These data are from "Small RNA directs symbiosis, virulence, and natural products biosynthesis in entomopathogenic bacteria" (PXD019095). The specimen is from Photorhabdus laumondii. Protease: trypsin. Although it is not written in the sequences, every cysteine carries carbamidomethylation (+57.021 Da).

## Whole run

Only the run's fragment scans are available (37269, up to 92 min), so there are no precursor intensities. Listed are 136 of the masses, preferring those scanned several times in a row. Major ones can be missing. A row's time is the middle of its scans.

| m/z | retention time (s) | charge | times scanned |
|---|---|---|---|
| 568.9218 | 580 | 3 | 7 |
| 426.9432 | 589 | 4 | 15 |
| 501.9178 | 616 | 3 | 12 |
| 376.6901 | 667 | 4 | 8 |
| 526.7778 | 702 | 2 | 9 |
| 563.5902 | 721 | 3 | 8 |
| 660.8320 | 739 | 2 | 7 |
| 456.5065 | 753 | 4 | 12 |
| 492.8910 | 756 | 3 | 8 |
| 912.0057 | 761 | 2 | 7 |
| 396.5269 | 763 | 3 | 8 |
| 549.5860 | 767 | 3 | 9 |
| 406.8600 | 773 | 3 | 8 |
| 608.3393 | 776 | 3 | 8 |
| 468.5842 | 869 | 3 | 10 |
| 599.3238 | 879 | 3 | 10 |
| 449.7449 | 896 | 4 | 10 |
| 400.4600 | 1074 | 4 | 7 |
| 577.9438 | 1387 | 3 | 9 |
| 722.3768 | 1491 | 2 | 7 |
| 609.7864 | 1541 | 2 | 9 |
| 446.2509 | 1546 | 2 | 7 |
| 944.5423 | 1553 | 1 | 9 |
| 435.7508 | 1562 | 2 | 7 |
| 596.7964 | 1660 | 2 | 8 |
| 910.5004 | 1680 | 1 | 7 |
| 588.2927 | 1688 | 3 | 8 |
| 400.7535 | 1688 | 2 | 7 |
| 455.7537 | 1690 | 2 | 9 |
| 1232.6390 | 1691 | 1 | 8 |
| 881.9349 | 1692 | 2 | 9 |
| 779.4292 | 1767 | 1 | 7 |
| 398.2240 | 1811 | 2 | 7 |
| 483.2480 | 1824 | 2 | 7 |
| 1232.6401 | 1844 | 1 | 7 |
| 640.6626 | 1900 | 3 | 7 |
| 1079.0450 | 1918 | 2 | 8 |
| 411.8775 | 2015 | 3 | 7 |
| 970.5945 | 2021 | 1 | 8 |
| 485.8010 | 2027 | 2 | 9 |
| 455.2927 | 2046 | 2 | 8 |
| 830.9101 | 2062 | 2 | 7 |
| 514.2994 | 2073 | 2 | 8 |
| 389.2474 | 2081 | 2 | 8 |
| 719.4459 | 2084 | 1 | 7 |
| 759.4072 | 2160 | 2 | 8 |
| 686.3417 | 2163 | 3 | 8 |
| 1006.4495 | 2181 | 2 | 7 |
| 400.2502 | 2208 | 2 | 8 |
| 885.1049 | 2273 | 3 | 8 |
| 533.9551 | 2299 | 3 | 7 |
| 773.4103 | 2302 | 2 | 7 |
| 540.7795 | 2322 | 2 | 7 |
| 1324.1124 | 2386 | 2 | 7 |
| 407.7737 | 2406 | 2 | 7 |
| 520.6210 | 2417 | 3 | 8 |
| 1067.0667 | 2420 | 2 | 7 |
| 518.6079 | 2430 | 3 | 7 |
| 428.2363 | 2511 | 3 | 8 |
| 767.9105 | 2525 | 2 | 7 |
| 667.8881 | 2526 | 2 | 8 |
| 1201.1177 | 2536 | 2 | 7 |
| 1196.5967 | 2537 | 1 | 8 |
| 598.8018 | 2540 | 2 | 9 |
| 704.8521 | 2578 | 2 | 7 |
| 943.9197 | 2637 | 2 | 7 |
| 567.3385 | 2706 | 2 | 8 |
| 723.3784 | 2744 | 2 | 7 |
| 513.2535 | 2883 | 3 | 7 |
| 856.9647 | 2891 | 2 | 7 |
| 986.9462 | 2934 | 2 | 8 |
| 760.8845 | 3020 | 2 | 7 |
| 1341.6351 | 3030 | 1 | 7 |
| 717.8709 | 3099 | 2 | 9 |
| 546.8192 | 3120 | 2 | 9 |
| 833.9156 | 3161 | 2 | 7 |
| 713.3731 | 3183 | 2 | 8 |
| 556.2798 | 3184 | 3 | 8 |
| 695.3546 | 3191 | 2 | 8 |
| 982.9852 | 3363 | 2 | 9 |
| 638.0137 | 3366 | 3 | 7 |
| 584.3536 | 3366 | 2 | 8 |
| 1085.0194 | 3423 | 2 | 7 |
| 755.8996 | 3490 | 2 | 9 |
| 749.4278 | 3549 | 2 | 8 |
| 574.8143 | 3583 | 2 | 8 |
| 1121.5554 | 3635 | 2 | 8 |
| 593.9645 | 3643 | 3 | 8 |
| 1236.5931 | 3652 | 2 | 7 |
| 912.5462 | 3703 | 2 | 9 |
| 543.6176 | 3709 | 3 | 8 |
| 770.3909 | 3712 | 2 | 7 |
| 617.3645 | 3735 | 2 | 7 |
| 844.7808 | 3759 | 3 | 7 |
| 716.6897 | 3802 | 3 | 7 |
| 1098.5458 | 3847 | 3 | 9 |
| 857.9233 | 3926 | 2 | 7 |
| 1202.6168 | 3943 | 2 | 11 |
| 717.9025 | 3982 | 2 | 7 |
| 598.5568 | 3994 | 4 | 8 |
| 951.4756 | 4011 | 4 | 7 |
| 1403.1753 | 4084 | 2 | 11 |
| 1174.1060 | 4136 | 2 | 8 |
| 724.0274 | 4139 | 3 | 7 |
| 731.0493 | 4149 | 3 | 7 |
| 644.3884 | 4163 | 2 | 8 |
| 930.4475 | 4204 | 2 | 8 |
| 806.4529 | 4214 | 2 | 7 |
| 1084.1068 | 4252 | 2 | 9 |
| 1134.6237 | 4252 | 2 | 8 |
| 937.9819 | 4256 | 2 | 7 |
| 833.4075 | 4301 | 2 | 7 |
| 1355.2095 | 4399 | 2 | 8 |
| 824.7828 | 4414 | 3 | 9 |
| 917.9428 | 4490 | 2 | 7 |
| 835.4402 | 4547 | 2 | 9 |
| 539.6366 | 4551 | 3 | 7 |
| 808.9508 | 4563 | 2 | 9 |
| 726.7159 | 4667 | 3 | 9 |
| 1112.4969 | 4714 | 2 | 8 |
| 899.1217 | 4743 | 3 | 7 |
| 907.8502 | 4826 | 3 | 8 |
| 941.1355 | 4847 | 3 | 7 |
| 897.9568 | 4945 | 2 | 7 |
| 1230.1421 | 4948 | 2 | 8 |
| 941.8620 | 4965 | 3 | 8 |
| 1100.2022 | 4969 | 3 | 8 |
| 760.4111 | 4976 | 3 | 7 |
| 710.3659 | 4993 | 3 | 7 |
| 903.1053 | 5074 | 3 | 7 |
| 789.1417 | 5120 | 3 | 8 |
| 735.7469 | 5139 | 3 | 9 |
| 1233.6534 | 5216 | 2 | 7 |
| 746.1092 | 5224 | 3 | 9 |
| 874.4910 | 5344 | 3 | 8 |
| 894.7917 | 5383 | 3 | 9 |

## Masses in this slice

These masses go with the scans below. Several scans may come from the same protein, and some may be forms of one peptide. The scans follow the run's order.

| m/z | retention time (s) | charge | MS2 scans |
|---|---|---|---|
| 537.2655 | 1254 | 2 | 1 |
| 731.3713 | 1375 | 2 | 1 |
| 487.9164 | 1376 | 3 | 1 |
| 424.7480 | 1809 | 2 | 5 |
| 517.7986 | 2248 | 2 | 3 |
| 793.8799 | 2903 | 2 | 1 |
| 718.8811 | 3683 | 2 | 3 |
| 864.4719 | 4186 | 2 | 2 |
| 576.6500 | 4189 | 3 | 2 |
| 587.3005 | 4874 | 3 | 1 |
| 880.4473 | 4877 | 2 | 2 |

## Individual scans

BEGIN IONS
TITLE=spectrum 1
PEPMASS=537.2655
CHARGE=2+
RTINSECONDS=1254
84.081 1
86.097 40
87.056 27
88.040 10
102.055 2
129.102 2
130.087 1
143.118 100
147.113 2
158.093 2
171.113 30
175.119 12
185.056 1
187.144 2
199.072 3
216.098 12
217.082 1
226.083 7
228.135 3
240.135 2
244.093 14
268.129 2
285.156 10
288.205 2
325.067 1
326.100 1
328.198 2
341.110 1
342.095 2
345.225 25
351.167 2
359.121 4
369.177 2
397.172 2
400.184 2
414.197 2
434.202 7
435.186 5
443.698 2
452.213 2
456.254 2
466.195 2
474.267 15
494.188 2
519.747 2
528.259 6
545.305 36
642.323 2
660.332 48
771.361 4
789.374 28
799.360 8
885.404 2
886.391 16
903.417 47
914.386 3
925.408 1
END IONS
Best candidate: GLNEDAEGLR
How sure: 99%
Protein: Aminotransferase (GPY51_00350, A0A6L9JIC2)
Annotated peaks:
86.10: imm. L/I
87.06: imm. N
88.04: imm. D
102.06: imm. E
143.12: a(2)
158.09: y(1)-17
171.11: b(2)
175.12: y(1)
216.10: int. NE-28
226.08: int. NE-18
228.14: int. LN
244.09: int. NE
268.13: b(3)-17
285.16: b(3)
288.21: y(2)
328.20: y(3)-17
341.11: int. NED-18
345.23: y(3)
359.12: int. NED
397.17: b(4)-17
414.20: b(4)
443.70: y(8)-17^2
452.21: y(8)^2
456.25: y(4)-18
474.27: y(4)
528.26: parent-18^2
545.31: y(5)
642.32: y(6)-18
660.33: y(6)
771.36: y(7)-18
789.37: y(7)
885.40: y(8)-18
886.39: y(8)-17
903.42: y(8)

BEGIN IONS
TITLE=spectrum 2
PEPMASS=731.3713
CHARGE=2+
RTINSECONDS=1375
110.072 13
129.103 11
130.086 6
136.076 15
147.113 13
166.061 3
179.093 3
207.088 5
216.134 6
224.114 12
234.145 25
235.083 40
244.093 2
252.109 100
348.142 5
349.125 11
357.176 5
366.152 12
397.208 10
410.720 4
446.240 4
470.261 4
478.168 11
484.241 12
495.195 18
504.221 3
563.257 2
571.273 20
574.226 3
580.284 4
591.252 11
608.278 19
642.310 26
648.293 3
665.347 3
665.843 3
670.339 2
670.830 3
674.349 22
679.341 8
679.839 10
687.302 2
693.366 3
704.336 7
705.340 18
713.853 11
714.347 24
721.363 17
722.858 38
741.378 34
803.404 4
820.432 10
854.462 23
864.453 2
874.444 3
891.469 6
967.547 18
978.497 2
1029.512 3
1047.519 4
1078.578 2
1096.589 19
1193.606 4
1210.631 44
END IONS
Best candidate: NHNELIVASSYSK
How sure: 99%
Protein: Aminotransferase (GPY51_00350, A0A6L9JIC2)
Annotated peaks:
110.07: imm. H
129.10: y(1)-18
130.09: y(1)-17
136.08: imm. Y
147.11: y(1)
216.13: y(2)-18
224.11: a(2)
234.15: y(2)
235.08: b(2)-17
244.09: int. NE
252.11: b(2)
348.14: b(3)-18
349.13: b(3)-17
357.18: int. NEL
366.15: b(3)
397.21: y(3)
410.72: b(7)^2
446.24: b(8)^2
470.26: int. NELI
478.17: b(4)-17
484.24: y(4)
495.20: b(4)
571.27: y(5)
580.28: a(5)
591.25: b(5)-17
608.28: b(5)
642.31: y(6)
665.35: y(12)-18^2
665.84: y(12)-18^2 13C
674.35: y(12)^2
693.37: a(6)
704.34: b(6)-17
721.36: b(6)
722.86: parent-17^2
741.38: y(7)
803.40: b(7)-17
820.43: b(7)
854.46: y(8)
874.44: b(8)-17
891.47: b(8)
967.55: y(9)
978.50: b(9)
1047.52: b(10)-18
1078.58: y(10)-18
1096.59: y(10)
1193.61: y(11)-17
1210.63: y(11)

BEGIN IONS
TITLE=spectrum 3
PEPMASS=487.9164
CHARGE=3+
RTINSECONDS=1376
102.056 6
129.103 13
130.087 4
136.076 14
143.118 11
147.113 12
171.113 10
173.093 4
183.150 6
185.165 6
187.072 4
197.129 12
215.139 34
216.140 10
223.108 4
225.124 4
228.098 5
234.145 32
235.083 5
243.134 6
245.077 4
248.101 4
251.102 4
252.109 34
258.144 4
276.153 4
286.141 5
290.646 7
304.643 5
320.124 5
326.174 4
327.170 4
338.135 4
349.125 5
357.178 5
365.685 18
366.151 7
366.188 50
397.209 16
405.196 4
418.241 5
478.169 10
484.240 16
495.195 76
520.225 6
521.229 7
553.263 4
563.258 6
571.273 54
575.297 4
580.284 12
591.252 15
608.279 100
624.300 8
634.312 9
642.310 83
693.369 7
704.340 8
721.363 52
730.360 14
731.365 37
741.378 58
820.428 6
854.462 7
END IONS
The same neutral mass as scan 2, in a different charge state and at about the same time. The peaks in common include scan 2's y(1), y(2), y(3), y(4), y(5), y(6), y(7) and y(8).
Best candidate: NHNELIVASSYSK
How sure: 99%
Protein: Aminotransferase (GPY51_00350, A0A6L9JIC2)
Annotated peaks:
102.06: imm. E
129.10: y(1)-18
130.09: y(1)-17
136.08: imm. Y
143.12: int. VA-28
147.11: y(1)
171.11: int. VA
215.14: int. EL-28
216.14: int. EL-28 13C
223.11: int. SY-28
225.12: int. EL-18
234.15: y(2)
235.08: b(2)-17
243.13: int. EL
248.10: b(4)^2
251.10: int. SY
252.11: b(2)
258.14: int. VAS
286.14: y(5)^2
304.64: b(5)^2
320.12: int. SSY-18
338.14: int. SSY
349.13: b(3)-17
357.18: int. NEL
366.15: b(3)
397.21: y(3)
478.17: b(4)-17
484.24: y(4)
495.20: b(4)
553.26: y(5)-18
571.27: y(5)
580.28: a(5)
591.25: b(5)-17
608.28: b(5)
624.30: y(6)-18
642.31: y(6)
693.37: a(6)
704.34: b(6)-17
721.36: b(6)
731.37: parent^2
741.38: y(7)
820.43: b(7)
854.46: y(8)

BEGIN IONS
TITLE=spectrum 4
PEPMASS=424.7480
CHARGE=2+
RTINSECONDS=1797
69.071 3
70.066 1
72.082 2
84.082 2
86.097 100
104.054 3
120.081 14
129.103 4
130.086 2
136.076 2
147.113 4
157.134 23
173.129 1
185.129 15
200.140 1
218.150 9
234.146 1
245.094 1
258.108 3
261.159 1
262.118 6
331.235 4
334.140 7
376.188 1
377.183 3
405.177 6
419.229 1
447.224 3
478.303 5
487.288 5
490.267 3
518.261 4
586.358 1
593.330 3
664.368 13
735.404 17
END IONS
Best candidate: IAADFIAK
How sure: 99%
Protein: Aminotransferase (GPY51_00350, A0A6L9JIC2)
Annotated peaks:
84.08: imm. K-17
86.10: imm. L/I
120.08: imm. F
129.10: y(1)-18
130.09: y(1)-17
147.11: y(1)
157.13: a(2)
185.13: b(2)
200.14: y(2)-18
218.15: y(2)
258.11: int. AAD
261.16: int. FI
331.24: y(3)
334.14: int. ADF
376.19: int. DFI
405.18: int. AADF
447.22: int. ADFI
478.30: y(4)
490.27: a(5)
518.26: b(5)
593.33: y(5)
664.37: y(6)
735.40: y(7)

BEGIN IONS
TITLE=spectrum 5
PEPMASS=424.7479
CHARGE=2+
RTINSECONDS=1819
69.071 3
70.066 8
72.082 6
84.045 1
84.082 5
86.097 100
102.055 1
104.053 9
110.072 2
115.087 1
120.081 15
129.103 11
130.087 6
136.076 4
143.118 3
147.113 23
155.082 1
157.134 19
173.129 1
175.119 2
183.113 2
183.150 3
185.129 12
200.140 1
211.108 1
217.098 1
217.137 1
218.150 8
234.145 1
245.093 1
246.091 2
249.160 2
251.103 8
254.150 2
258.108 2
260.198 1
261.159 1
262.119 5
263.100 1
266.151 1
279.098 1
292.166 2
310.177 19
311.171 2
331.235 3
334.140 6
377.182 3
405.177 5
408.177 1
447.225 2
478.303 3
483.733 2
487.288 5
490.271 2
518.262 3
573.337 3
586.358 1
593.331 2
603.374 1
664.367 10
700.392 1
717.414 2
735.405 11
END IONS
Same precursor as scan 4 and at about the same time. The peaks in common include that scan's b(5), y(1), y(2), y(3), y(4), y(5), y(6) and y(7).
Best candidate: IAADFIAK
How sure: 99%
Protein: Aminotransferase (GPY51_00350, A0A6L9JIC2)
Annotated peaks:
84.08: imm. K-17
86.10: imm. L/I
120.08: imm. F
129.10: y(1)-18
130.09: y(1)-17
147.11: y(1)
157.13: a(2)
185.13: b(2)
200.14: y(2)-18
218.15: y(2)
258.11: int. AAD
261.16: int. FI
263.10: int. DF
331.24: y(3)
334.14: int. ADF
405.18: int. AADF
447.23: int. ADFI
478.30: y(4)
490.27: a(5)
518.26: b(5)
593.33: y(5)
664.37: y(6)
735.41: y(7)

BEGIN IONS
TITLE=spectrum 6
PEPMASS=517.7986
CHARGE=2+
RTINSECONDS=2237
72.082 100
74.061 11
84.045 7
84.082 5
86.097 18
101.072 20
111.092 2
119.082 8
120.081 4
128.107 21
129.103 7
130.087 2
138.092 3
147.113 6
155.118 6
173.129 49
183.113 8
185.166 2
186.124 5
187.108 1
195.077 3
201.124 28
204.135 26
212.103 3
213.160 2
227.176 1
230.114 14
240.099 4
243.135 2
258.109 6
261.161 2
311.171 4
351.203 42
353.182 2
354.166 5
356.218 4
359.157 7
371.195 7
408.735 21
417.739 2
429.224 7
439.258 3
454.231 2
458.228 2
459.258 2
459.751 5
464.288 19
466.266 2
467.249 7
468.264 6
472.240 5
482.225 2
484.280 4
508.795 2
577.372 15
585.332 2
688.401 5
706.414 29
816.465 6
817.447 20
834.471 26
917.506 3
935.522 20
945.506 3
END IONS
Best candidate: VTQELLFGK
How sure: 99%
Protein: Aminotransferase (GPY51_00350, A0A6L9JIC2)
Annotated peaks:
72.08: imm. V
74.06: imm. T
84.05: imm. E-18
84.08: imm. K-17
86.10: imm. L/I
101.07: imm. Q
120.08: imm. F
129.10: y(1)-18
130.09: y(1)-17
147.11: y(1)
173.13: a(2)
183.11: b(2)-18
186.12: y(2)-18
187.11: y(2)-17
201.12: b(2)
204.14: y(2)
212.10: int. TQ-18
227.18: int. LL
230.11: int. TQ
240.10: int. QE-18
243.14: int. EL
258.11: int. QE
261.16: int. LF
311.17: b(3)-18
351.20: y(3)
353.18: int. QEL-18
356.22: int. ELL
359.16: int. TQE
371.20: int. QEL
408.74: y(7)-18^2
417.74: y(7)^2
458.23: b(4)
459.26: y(8)-18^2
459.75: y(8)-17^2
464.29: y(4)
468.26: y(8)^2
472.24: int. TQEL
484.28: int. QELL
508.80: parent-18^2
577.37: y(5)
688.40: y(6)-18
706.41: y(6)
816.47: y(7)-18
817.45: y(7)-17
834.47: y(7)
917.51: y(8)-18
935.52: y(8)

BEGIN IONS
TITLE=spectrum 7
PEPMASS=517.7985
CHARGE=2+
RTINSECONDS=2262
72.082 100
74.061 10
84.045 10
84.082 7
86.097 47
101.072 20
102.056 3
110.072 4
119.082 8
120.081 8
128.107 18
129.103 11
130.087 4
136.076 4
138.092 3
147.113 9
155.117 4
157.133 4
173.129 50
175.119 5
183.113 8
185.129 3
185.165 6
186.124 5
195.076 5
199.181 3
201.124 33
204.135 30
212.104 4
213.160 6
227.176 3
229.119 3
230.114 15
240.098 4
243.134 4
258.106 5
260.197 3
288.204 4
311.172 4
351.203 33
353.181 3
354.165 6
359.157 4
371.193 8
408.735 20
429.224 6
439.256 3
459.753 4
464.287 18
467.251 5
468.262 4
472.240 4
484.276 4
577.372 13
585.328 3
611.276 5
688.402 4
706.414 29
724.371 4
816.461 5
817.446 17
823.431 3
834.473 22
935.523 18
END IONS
Same precursor as scan 6 and at about the same time. Shared peaks include scan 6's y(2), y(3), y(4), y(5), y(6), y(7), y(8) and y(8)^2.
Best candidate: VTQELLFGK
How sure: 99%
Protein: Aminotransferase (GPY51_00350, A0A6L9JIC2)
Annotated peaks:
72.08: imm. V
74.06: imm. T
84.05: imm. E-18
84.08: imm. K-17
86.10: imm. L/I
101.07: imm. Q
102.06: imm. E
120.08: imm. F
129.10: y(1)-18
130.09: y(1)-17
147.11: y(1)
173.13: a(2)
183.11: b(2)-18
186.12: y(2)-18
199.18: int. LL-28
201.12: b(2)
204.14: y(2)
212.10: int. TQ-18
227.18: int. LL
230.11: int. TQ
240.10: int. QE-18
243.13: int. EL
258.11: int. QE
311.17: b(3)-18
351.20: y(3)
353.18: int. QEL-18
359.16: int. TQE
371.19: int. QEL
408.74: y(7)-18^2
459.75: y(8)-17^2
464.29: y(4)
468.26: y(8)^2
472.24: int. TQEL
484.28: int. QELL
577.37: y(5)
688.40: y(6)-18
706.41: y(6)
816.46: y(7)-18
817.45: y(7)-17
834.47: y(7)
935.52: y(8)

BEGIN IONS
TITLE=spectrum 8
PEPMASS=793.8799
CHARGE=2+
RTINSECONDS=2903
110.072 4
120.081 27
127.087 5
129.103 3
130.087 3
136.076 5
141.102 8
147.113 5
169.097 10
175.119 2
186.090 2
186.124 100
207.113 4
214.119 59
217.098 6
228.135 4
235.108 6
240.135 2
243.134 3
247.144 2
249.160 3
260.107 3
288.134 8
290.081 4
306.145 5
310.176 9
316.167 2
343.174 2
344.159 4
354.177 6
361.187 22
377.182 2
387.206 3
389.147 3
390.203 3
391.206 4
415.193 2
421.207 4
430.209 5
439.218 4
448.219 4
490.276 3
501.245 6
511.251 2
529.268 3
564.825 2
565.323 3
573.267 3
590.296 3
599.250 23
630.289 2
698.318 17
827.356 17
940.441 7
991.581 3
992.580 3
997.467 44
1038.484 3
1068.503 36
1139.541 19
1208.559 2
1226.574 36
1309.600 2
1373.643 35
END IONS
Best candidate: NVFSAAGLEVCEYK
How sure: 99%
Protein: Aminotransferase (GPY51_00350, A0A6L9JIC2)
Annotated peaks:
120.08: imm. F
129.10: y(1)-18
130.09: y(1)-17
136.08: imm. Y
147.11: y(1)
186.12: a(2)
207.11: int. FS-28
214.12: b(2)
217.10: int. FS-18
235.11: int. FS
243.13: int. LE
247.14: int. VF
260.11: int. VC
288.13: int. FSA-18
290.08: int. CE
306.15: int. FSA
310.18: y(2)
343.17: b(3)-18
344.16: b(3)-17
361.19: b(3)
377.18: int. FSAA
389.15: int. EVC
421.21: y(3)-18
430.21: b(4)-18
439.22: y(3)
448.22: b(4)
501.25: b(5)-18
573.27: b(6)-17
590.30: b(6)
599.25: y(4)
630.29: b(7)-17
698.32: y(5)
827.36: y(6)
940.44: y(7)
997.47: y(8)
1068.50: y(9)
1139.54: y(10)
1208.56: y(11)-18
1226.57: y(11)
1373.64: y(12)

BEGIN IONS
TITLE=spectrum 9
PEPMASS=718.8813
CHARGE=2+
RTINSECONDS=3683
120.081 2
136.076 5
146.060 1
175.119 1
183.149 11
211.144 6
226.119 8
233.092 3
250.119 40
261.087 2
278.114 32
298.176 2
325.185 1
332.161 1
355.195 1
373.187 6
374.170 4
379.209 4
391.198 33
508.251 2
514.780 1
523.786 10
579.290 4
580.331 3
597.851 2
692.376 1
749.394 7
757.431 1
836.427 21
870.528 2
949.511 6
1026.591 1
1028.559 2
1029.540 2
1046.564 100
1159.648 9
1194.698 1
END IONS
Best candidate: NYLPISGLAEFGR
How sure: 99%
Protein: Aminotransferase (GPY51_00350, A0A6L9JIC2)
Annotated peaks:
120.08: imm. F
136.08: imm. Y
175.12: y(1)
183.15: int. LP-28
211.14: int. LP
250.12: a(2)
261.09: b(2)-17
278.11: b(2)
298.18: int. PIS
355.20: int. PISG
373.19: b(3)-18
374.17: b(3)-17
379.21: y(3)
391.20: b(3)
508.25: y(4)
514.78: y(10)-18^2
523.79: y(10)^2
579.29: y(5)
580.33: y(11)^2
692.38: y(6)
749.39: y(7)
836.43: y(8)
949.51: y(9)
1028.56: y(10)-18
1029.54: y(10)-17
1046.56: y(10)
1159.65: y(11)

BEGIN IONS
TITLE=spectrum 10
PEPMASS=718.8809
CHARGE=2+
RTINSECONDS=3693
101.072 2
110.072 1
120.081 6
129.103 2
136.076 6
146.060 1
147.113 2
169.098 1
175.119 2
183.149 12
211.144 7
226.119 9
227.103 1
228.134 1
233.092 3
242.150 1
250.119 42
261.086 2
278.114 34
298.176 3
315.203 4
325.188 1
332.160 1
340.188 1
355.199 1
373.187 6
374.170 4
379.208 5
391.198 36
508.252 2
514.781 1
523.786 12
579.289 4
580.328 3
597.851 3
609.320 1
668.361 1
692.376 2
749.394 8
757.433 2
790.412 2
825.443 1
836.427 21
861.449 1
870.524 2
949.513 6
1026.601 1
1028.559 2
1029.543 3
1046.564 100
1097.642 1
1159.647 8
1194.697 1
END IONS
The same precursor as scan 9 and at about the same time. The peaks in common include that scan's y(6), y(7), y(8), y(9), y(10), y(10)^2, y(11) and y(11)^2.
Best candidate: NYLPISGLAEFGR
How sure: 99%
Protein: Aminotransferase (GPY51_00350, A0A6L9JIC2)
Annotated peaks:
120.08: imm. F
136.08: imm. Y
175.12: y(1)
183.15: int. LP-28
211.14: int. LP
250.12: a(2)
261.09: b(2)-17
278.11: b(2)
298.18: int. PIS
355.20: int. PISG
373.19: b(3)-18
374.17: b(3)-17
379.21: y(3)
391.20: b(3)
508.25: y(4)
514.78: y(10)-18^2
523.79: y(10)^2
579.29: y(5)
580.33: y(11)^2
692.38: y(6)
749.39: y(7)
836.43: y(8)
949.51: y(9)
1028.56: y(10)-18
1029.54: y(10)-17
1046.56: y(10)
1159.65: y(11)
Likely co-fragmented peptide: AGLNEINLPELQAGSSIMPAK (3+, m/z 718.38): y(1) 147.11, b(3) 242.15, y(3) 315.20, y(8) 790.41, b(8) 825.44, y(9) 861.45

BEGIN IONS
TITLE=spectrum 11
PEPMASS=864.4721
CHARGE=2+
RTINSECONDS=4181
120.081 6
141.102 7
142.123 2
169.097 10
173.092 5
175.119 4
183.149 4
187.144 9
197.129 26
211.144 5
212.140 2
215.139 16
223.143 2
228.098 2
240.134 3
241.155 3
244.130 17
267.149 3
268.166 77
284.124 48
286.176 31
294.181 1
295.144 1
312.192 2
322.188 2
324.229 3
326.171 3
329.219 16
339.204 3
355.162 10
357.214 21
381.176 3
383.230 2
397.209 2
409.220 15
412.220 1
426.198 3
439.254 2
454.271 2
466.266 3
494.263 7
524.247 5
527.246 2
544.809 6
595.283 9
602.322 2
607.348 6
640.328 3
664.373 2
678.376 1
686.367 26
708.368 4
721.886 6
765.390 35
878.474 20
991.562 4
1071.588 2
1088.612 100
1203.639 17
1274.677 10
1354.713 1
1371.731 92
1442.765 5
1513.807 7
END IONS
Best candidate: ITAAPADPILGLADSFR
How sure: 99%
Protein: Aminotransferase (GPY51_00350, A0A6L9JIC2)
Annotated peaks:
120.08: imm. F
141.10: int. AP-28
169.10: int. AP
173.09: int. TA
175.12: y(1)
183.15: int. PI-28
187.14: a(2)
197.13: b(2)-18
211.14: int. PI
215.14: b(2)
240.13: int. AAP
244.13: int. TAA
268.17: b(3)-18
284.12: int. PAD
286.18: b(3)
322.19: y(2)
324.23: int. PIL
326.17: int. DPI
329.22: a(4)
339.20: b(4)-18
355.16: int. APAD
357.21: b(4)
381.18: int. PADP
397.21: int. ADPI
409.22: y(3)
439.25: int. DPIL
454.27: b(5)
494.26: int. PADPI
524.25: y(4)
544.81: y(10)^2
595.28: y(5)
602.32: y(11)^2
607.35: int. PADPIL
640.33: b(7)
686.37: y(13)^2
708.37: y(6)
721.89: y(14)^2
765.39: y(7)
878.47: y(8)
991.56: y(9)
1071.59: y(10)-17
1088.61: y(10)
1203.64: y(11)
1274.68: y(12)
1354.71: y(13)-17
1371.73: y(13)
1442.77: y(14)
1513.81: y(15)

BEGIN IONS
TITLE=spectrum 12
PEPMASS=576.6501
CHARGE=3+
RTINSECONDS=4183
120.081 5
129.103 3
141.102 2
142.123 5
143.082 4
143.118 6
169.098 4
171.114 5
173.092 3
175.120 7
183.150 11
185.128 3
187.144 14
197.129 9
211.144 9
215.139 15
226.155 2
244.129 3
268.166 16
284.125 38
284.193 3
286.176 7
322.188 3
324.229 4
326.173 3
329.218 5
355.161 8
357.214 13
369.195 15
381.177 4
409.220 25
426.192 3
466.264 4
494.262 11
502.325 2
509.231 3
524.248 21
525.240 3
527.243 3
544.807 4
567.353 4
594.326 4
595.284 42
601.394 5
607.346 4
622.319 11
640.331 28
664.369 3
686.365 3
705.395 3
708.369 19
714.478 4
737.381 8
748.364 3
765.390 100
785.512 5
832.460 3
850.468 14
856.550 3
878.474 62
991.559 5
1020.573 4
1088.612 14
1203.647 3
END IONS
Same neutral mass as scan 11, at another charge and at about the same time. The peaks in common include scan 11's y(6), y(7), y(8), y(9), y(10), y(10)^2, y(11) and y(13)^2.
Best candidate: ITAAPADPILGLADSFR
How sure: 99%
Protein: Aminotransferase (GPY51_00350, A0A6L9JIC2)
Annotated peaks:
120.08: imm. F
141.10: int. AP-28
143.08: int. AA
143.12: int. LG-28
169.10: int. AP
171.11: int. LG
173.09: int. TA
175.12: y(1)
183.15: int. PI-28
185.13: int. LA
187.14: a(2)
197.13: b(2)-18
211.14: int. PI
215.14: b(2)
244.13: int. TAA
268.17: b(3)-18
284.13: int. PAD
284.19: int. ILG
286.18: b(3)
322.19: y(2)
324.23: int. PIL
326.17: int. DPI
329.22: a(4)
355.16: int. APAD
357.21: b(4)
381.18: int. PADP
409.22: y(3)
494.26: int. PADPI
524.25: y(4)
544.81: y(10)^2
595.28: y(5)
607.35: int. PADPIL
622.32: b(7)-18
640.33: b(7)
686.37: y(13)^2
708.37: y(6)
737.38: b(8)
748.36: y(7)-17
765.39: y(7)
832.46: b(9)-18
850.47: b(9)
878.47: y(8)
991.56: y(9)
1020.57: b(11)
1088.61: y(10)
1203.65: y(11)

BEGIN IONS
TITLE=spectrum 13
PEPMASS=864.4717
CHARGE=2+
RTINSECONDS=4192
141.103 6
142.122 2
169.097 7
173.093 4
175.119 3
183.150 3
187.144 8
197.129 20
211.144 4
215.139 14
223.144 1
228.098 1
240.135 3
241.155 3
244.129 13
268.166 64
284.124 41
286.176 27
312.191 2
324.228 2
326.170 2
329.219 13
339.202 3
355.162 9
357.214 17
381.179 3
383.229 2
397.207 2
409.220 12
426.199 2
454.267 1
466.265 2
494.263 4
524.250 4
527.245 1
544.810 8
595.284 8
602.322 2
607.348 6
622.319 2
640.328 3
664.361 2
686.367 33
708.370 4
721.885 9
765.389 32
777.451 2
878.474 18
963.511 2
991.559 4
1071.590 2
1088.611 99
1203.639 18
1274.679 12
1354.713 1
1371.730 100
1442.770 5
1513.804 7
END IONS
The same neutral mass as scan 12, in a different charge state and at about the same time. Shared peaks include scan 12's y(6), y(7), y(8), y(9), y(10), y(10)^2, y(11) and y(13)^2.
Best candidate: ITAAPADPILGLADSFR
How sure: 99%
Protein: Aminotransferase (GPY51_00350, A0A6L9JIC2)
Annotated peaks:
141.10: int. AP-28
169.10: int. AP
173.09: int. TA
175.12: y(1)
183.15: int. PI-28
187.14: a(2)
197.13: b(2)-18
211.14: int. PI
215.14: b(2)
240.14: int. AAP
244.13: int. TAA
268.17: b(3)-18
284.12: int. PAD
286.18: b(3)
324.23: int. PIL
326.17: int. DPI
329.22: a(4)
339.20: b(4)-18
355.16: int. APAD
357.21: b(4)
381.18: int. PADP
397.21: int. ADPI
409.22: y(3)
454.27: b(5)
494.26: int. PADPI
524.25: y(4)
544.81: y(10)^2
595.28: y(5)
602.32: y(11)^2
607.35: int. PADPIL
622.32: b(7)-18
640.33: b(7)
686.37: y(13)^2
708.37: y(6)
721.89: y(14)^2
765.39: y(7)
878.47: y(8)
991.56: y(9)
1071.59: y(10)-17
1088.61: y(10)
1203.64: y(11)
1274.68: y(12)
1354.71: y(13)-17
1371.73: y(13)
1442.77: y(14)
1513.80: y(15)

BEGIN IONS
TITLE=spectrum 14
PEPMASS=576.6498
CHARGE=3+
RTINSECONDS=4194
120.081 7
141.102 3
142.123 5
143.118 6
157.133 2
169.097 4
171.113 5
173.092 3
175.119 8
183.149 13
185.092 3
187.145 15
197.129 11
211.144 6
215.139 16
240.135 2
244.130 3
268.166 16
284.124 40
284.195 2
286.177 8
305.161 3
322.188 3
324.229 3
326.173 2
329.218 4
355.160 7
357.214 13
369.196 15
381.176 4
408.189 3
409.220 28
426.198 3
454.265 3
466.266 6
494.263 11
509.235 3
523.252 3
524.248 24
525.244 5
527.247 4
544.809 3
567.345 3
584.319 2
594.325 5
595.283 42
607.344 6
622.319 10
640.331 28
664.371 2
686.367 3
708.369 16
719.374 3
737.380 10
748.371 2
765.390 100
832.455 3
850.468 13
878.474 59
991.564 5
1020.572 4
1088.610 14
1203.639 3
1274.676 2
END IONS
Same precursor as scan 12 and at about the same time. Recurring here: that scan's y(6), y(7), y(8), y(9), y(10), y(10)^2, y(11) and y(13)^2.
Best candidate: ITAAPADPILGLADSFR
How sure: 99%
Protein: Aminotransferase (GPY51_00350, A0A6L9JIC2)
Annotated peaks:
120.08: imm. F
141.10: int. AP-28
143.12: int. LG-28
169.10: int. AP
171.11: int. LG
173.09: int. TA
175.12: y(1)
183.15: int. PI-28
187.15: a(2)
197.13: b(2)-18
211.14: int. PI
215.14: b(2)
240.14: int. AAP
244.13: int. TAA
268.17: b(3)-18
284.12: int. PAD
284.20: int. ILG
286.18: b(3)
305.16: y(2)-17
322.19: y(2)
324.23: int. PIL
326.17: int. DPI
329.22: a(4)
355.16: int. APAD
357.21: b(4)
381.18: int. PADP
409.22: y(3)
454.27: b(5)
494.26: int. PADPI
524.25: y(4)
525.24: y(4) 13C
544.81: y(10)^2
595.28: y(5)
607.34: int. PADPIL
622.32: b(7)-18
640.33: b(7)
686.37: y(13)^2
708.37: y(6)
719.37: b(8)-18
737.38: b(8)
765.39: y(7)
832.46: b(9)-18
850.47: b(9)
878.47: y(8)
991.56: y(9)
1020.57: b(11)
1088.61: y(10)
1203.64: y(11)
1274.68: y(12)

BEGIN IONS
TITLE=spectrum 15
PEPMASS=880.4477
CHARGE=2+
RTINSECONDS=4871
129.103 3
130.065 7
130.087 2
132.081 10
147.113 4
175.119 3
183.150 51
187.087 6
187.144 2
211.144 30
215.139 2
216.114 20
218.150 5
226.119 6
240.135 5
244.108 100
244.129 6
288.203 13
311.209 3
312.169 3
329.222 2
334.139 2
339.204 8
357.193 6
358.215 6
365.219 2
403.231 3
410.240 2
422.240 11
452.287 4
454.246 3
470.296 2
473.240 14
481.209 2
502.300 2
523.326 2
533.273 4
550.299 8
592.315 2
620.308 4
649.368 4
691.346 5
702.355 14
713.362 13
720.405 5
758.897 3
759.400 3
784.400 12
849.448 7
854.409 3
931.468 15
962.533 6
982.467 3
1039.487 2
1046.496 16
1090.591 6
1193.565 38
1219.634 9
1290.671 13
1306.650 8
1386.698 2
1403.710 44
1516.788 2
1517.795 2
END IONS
Best candidate: GWLPIFDFAYQGFAK
How sure: 99%
Protein: Aminotransferase (GPY51_00350, A0A6L9JIC2)
Annotated peaks:
129.10: y(1)-18
130.09: y(1)-17
147.11: y(1)
183.15: int. LP-28
211.14: int. LP
216.11: a(2)
218.15: y(2)
244.11: b(2)
334.14: int. DFA
357.19: b(3)
358.22: int. PIF
365.22: y(3)
422.24: y(4)
454.25: b(4)
473.24: int. PIFD
481.21: int. FDFA
533.27: y(5)-17
550.30: y(5)
620.31: int. PIFDF
691.35: int. PIFDFA
702.36: y(12)^2
713.36: y(6)
758.90: y(13)^2
759.40: y(13)^2 13C
784.40: y(7)
931.47: y(8)
1046.50: y(9)
1193.57: y(10)
1306.65: y(11)
1403.71: y(12)
1516.79: y(13)
1517.80: y(13) 13C
Likely co-fragmented peptide: AATILAEQLEAFVDLR (2+, m/z 880.48): y(1) 175.12, b(3) 244.13, y(2) 288.20, y(3) 403.23, b(5) 470.30, y(4) 502.30, y(5) 649.37, y(6) 720.41, y(7) 849.45, y(8) 962.53, y(9) 1090.59, y(10) 1219.63, y(11) 1290.67

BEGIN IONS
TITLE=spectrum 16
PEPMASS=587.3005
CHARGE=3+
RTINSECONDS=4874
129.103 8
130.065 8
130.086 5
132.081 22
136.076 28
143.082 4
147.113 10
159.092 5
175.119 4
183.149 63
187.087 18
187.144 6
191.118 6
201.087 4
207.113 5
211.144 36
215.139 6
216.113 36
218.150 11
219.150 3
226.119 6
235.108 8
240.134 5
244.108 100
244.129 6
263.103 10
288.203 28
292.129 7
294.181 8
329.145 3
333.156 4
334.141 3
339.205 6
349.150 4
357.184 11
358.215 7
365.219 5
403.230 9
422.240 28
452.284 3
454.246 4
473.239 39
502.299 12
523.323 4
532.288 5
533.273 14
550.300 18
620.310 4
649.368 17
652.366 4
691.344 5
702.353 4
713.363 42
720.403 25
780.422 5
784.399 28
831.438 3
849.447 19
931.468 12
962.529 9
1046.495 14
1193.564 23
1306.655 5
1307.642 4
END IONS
Same neutral mass as scan 15, at another charge and at about the same time. Shared peaks include scan 15's y(5), y(6), y(7), y(8), y(9), y(10), y(11) and y(12)^2.
Best candidate: GWLPIFDFAYQGFAK
How sure: 99%
Protein: Aminotransferase (GPY51_00350, A0A6L9JIC2)
Annotated peaks:
129.10: y(1)-18
130.09: y(1)-17
136.08: imm. Y
147.11: y(1)
159.09: imm. W
183.15: int. LP-28
207.11: int. AY-28
211.14: int. LP
216.11: a(2)
218.15: y(2)
219.15: y(2) 13C
235.11: int. AY
244.11: b(2)
263.10: int. FD
292.13: int. YQ
333.16: int. QGF
334.14: int. DFA
349.15: int. YQG
358.22: int. PIF
365.22: y(3)
422.24: y(4)
454.25: b(4)
473.24: int. PIFD
533.27: y(5)-17
550.30: y(5)
620.31: int. PIFDF
691.34: int. PIFDFA
702.35: y(12)^2
713.36: y(6)
784.40: y(7)
931.47: y(8)
1046.50: y(9)
1193.56: y(10)
1306.66: y(11)
1307.64: y(11) 13C
Likely co-fragmented peptide: AATILAEQLEAFVDLR (3+, m/z 587.32): b(2) 143.08, y(1) 175.12, b(3) 244.13, y(2) 288.20, y(3) 403.23, y(4) 502.30, y(5) 649.37, y(6) 720.40, y(7) 849.45, y(8) 962.53

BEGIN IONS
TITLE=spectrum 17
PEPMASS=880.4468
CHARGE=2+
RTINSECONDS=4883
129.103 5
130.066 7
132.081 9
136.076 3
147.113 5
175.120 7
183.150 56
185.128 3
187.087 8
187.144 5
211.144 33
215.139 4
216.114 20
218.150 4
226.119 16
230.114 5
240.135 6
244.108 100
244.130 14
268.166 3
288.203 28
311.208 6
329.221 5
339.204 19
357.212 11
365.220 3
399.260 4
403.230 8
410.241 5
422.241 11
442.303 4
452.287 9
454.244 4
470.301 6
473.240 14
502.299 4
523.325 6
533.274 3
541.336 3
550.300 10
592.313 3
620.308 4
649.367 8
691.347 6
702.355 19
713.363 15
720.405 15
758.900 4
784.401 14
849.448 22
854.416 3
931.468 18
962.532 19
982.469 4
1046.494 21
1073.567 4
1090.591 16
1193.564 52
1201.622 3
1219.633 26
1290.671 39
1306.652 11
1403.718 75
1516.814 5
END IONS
Same neutral mass as scan 16, in a different charge state and at about the same time. Recurring here: scan 16's y(5), y(6), y(7), y(8), y(9), y(10), y(11) and y(12)^2.
Best candidate: GWLPIFDFAYQGFAK
How sure: 99%
Protein: Aminotransferase (GPY51_00350, A0A6L9JIC2)
Annotated peaks:
129.10: y(1)-18
136.08: imm. Y
147.11: y(1)
183.15: int. LP-28
211.14: int. LP
216.11: a(2)
218.15: y(2)
244.11: b(2)
365.22: y(3)
422.24: y(4)
454.24: b(4)
473.24: int. PIFD
533.27: y(5)-17
550.30: y(5)
620.31: int. PIFDF
691.35: int. PIFDFA
702.36: y(12)^2
713.36: y(6)
758.90: y(13)^2
784.40: y(7)
931.47: y(8)
1046.49: y(9)
1193.56: y(10)
1306.65: y(11)
Likely co-fragmented peptide: AATILAEQLEAFVDLR (2+, m/z 880.48): y(1) 175.12, b(3) 244.13, y(2) 288.20, b(4) 357.21, y(3) 403.23, b(5) 470.30, y(4) 502.30, b(6) 541.34, y(5) 649.37, y(6) 720.41, y(7) 849.45, y(8) 962.53, y(9) 1090.59, y(10) 1219.63, y(11) 1290.67

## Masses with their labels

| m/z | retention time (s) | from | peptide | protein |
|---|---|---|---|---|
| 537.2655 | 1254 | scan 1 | GLNEDAEGLR | Aminotransferase (A0A6L9JIC2) |
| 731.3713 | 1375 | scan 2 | NHNELIVASSYSK | Aminotransferase (A0A6L9JIC2) |
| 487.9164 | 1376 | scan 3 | NHNELIVASSYSK | Aminotransferase (A0A6L9JIC2) |
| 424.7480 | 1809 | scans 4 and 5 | IAADFIAK | Aminotransferase (A0A6L9JIC2) |
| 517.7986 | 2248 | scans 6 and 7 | VTQELLFGK | Aminotransferase (A0A6L9JIC2) |
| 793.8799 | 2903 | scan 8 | NVFSAAGLEVCEYK | Aminotransferase (A0A6L9JIC2) |
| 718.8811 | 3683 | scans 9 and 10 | NYLPISGLAEFGR | Aminotransferase (A0A6L9JIC2) |
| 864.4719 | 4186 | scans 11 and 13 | ITAAPADPILGLADSFR | Aminotransferase (A0A6L9JIC2) |
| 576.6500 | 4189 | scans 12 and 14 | ITAAPADPILGLADSFR | Aminotransferase (A0A6L9JIC2) |
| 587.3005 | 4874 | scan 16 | GWLPIFDFAYQGFAK | Aminotransferase (A0A6L9JIC2) |
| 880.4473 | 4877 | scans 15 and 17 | GWLPIFDFAYQGFAK | Aminotransferase (A0A6L9JIC2) |

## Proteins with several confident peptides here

- Scans 1, 2, 3, 4, 5, 6, 7, 8, 9, 10, 11, 12, 13, 14, 15, 16 and 17: 8 peptides of Aminotransferase (GPY51_00350, A0A6L9JIC2). These scans cover residues 5-21, 64-85, 109-116, 135-148, 205-229 and 234-246 of its 396 residues.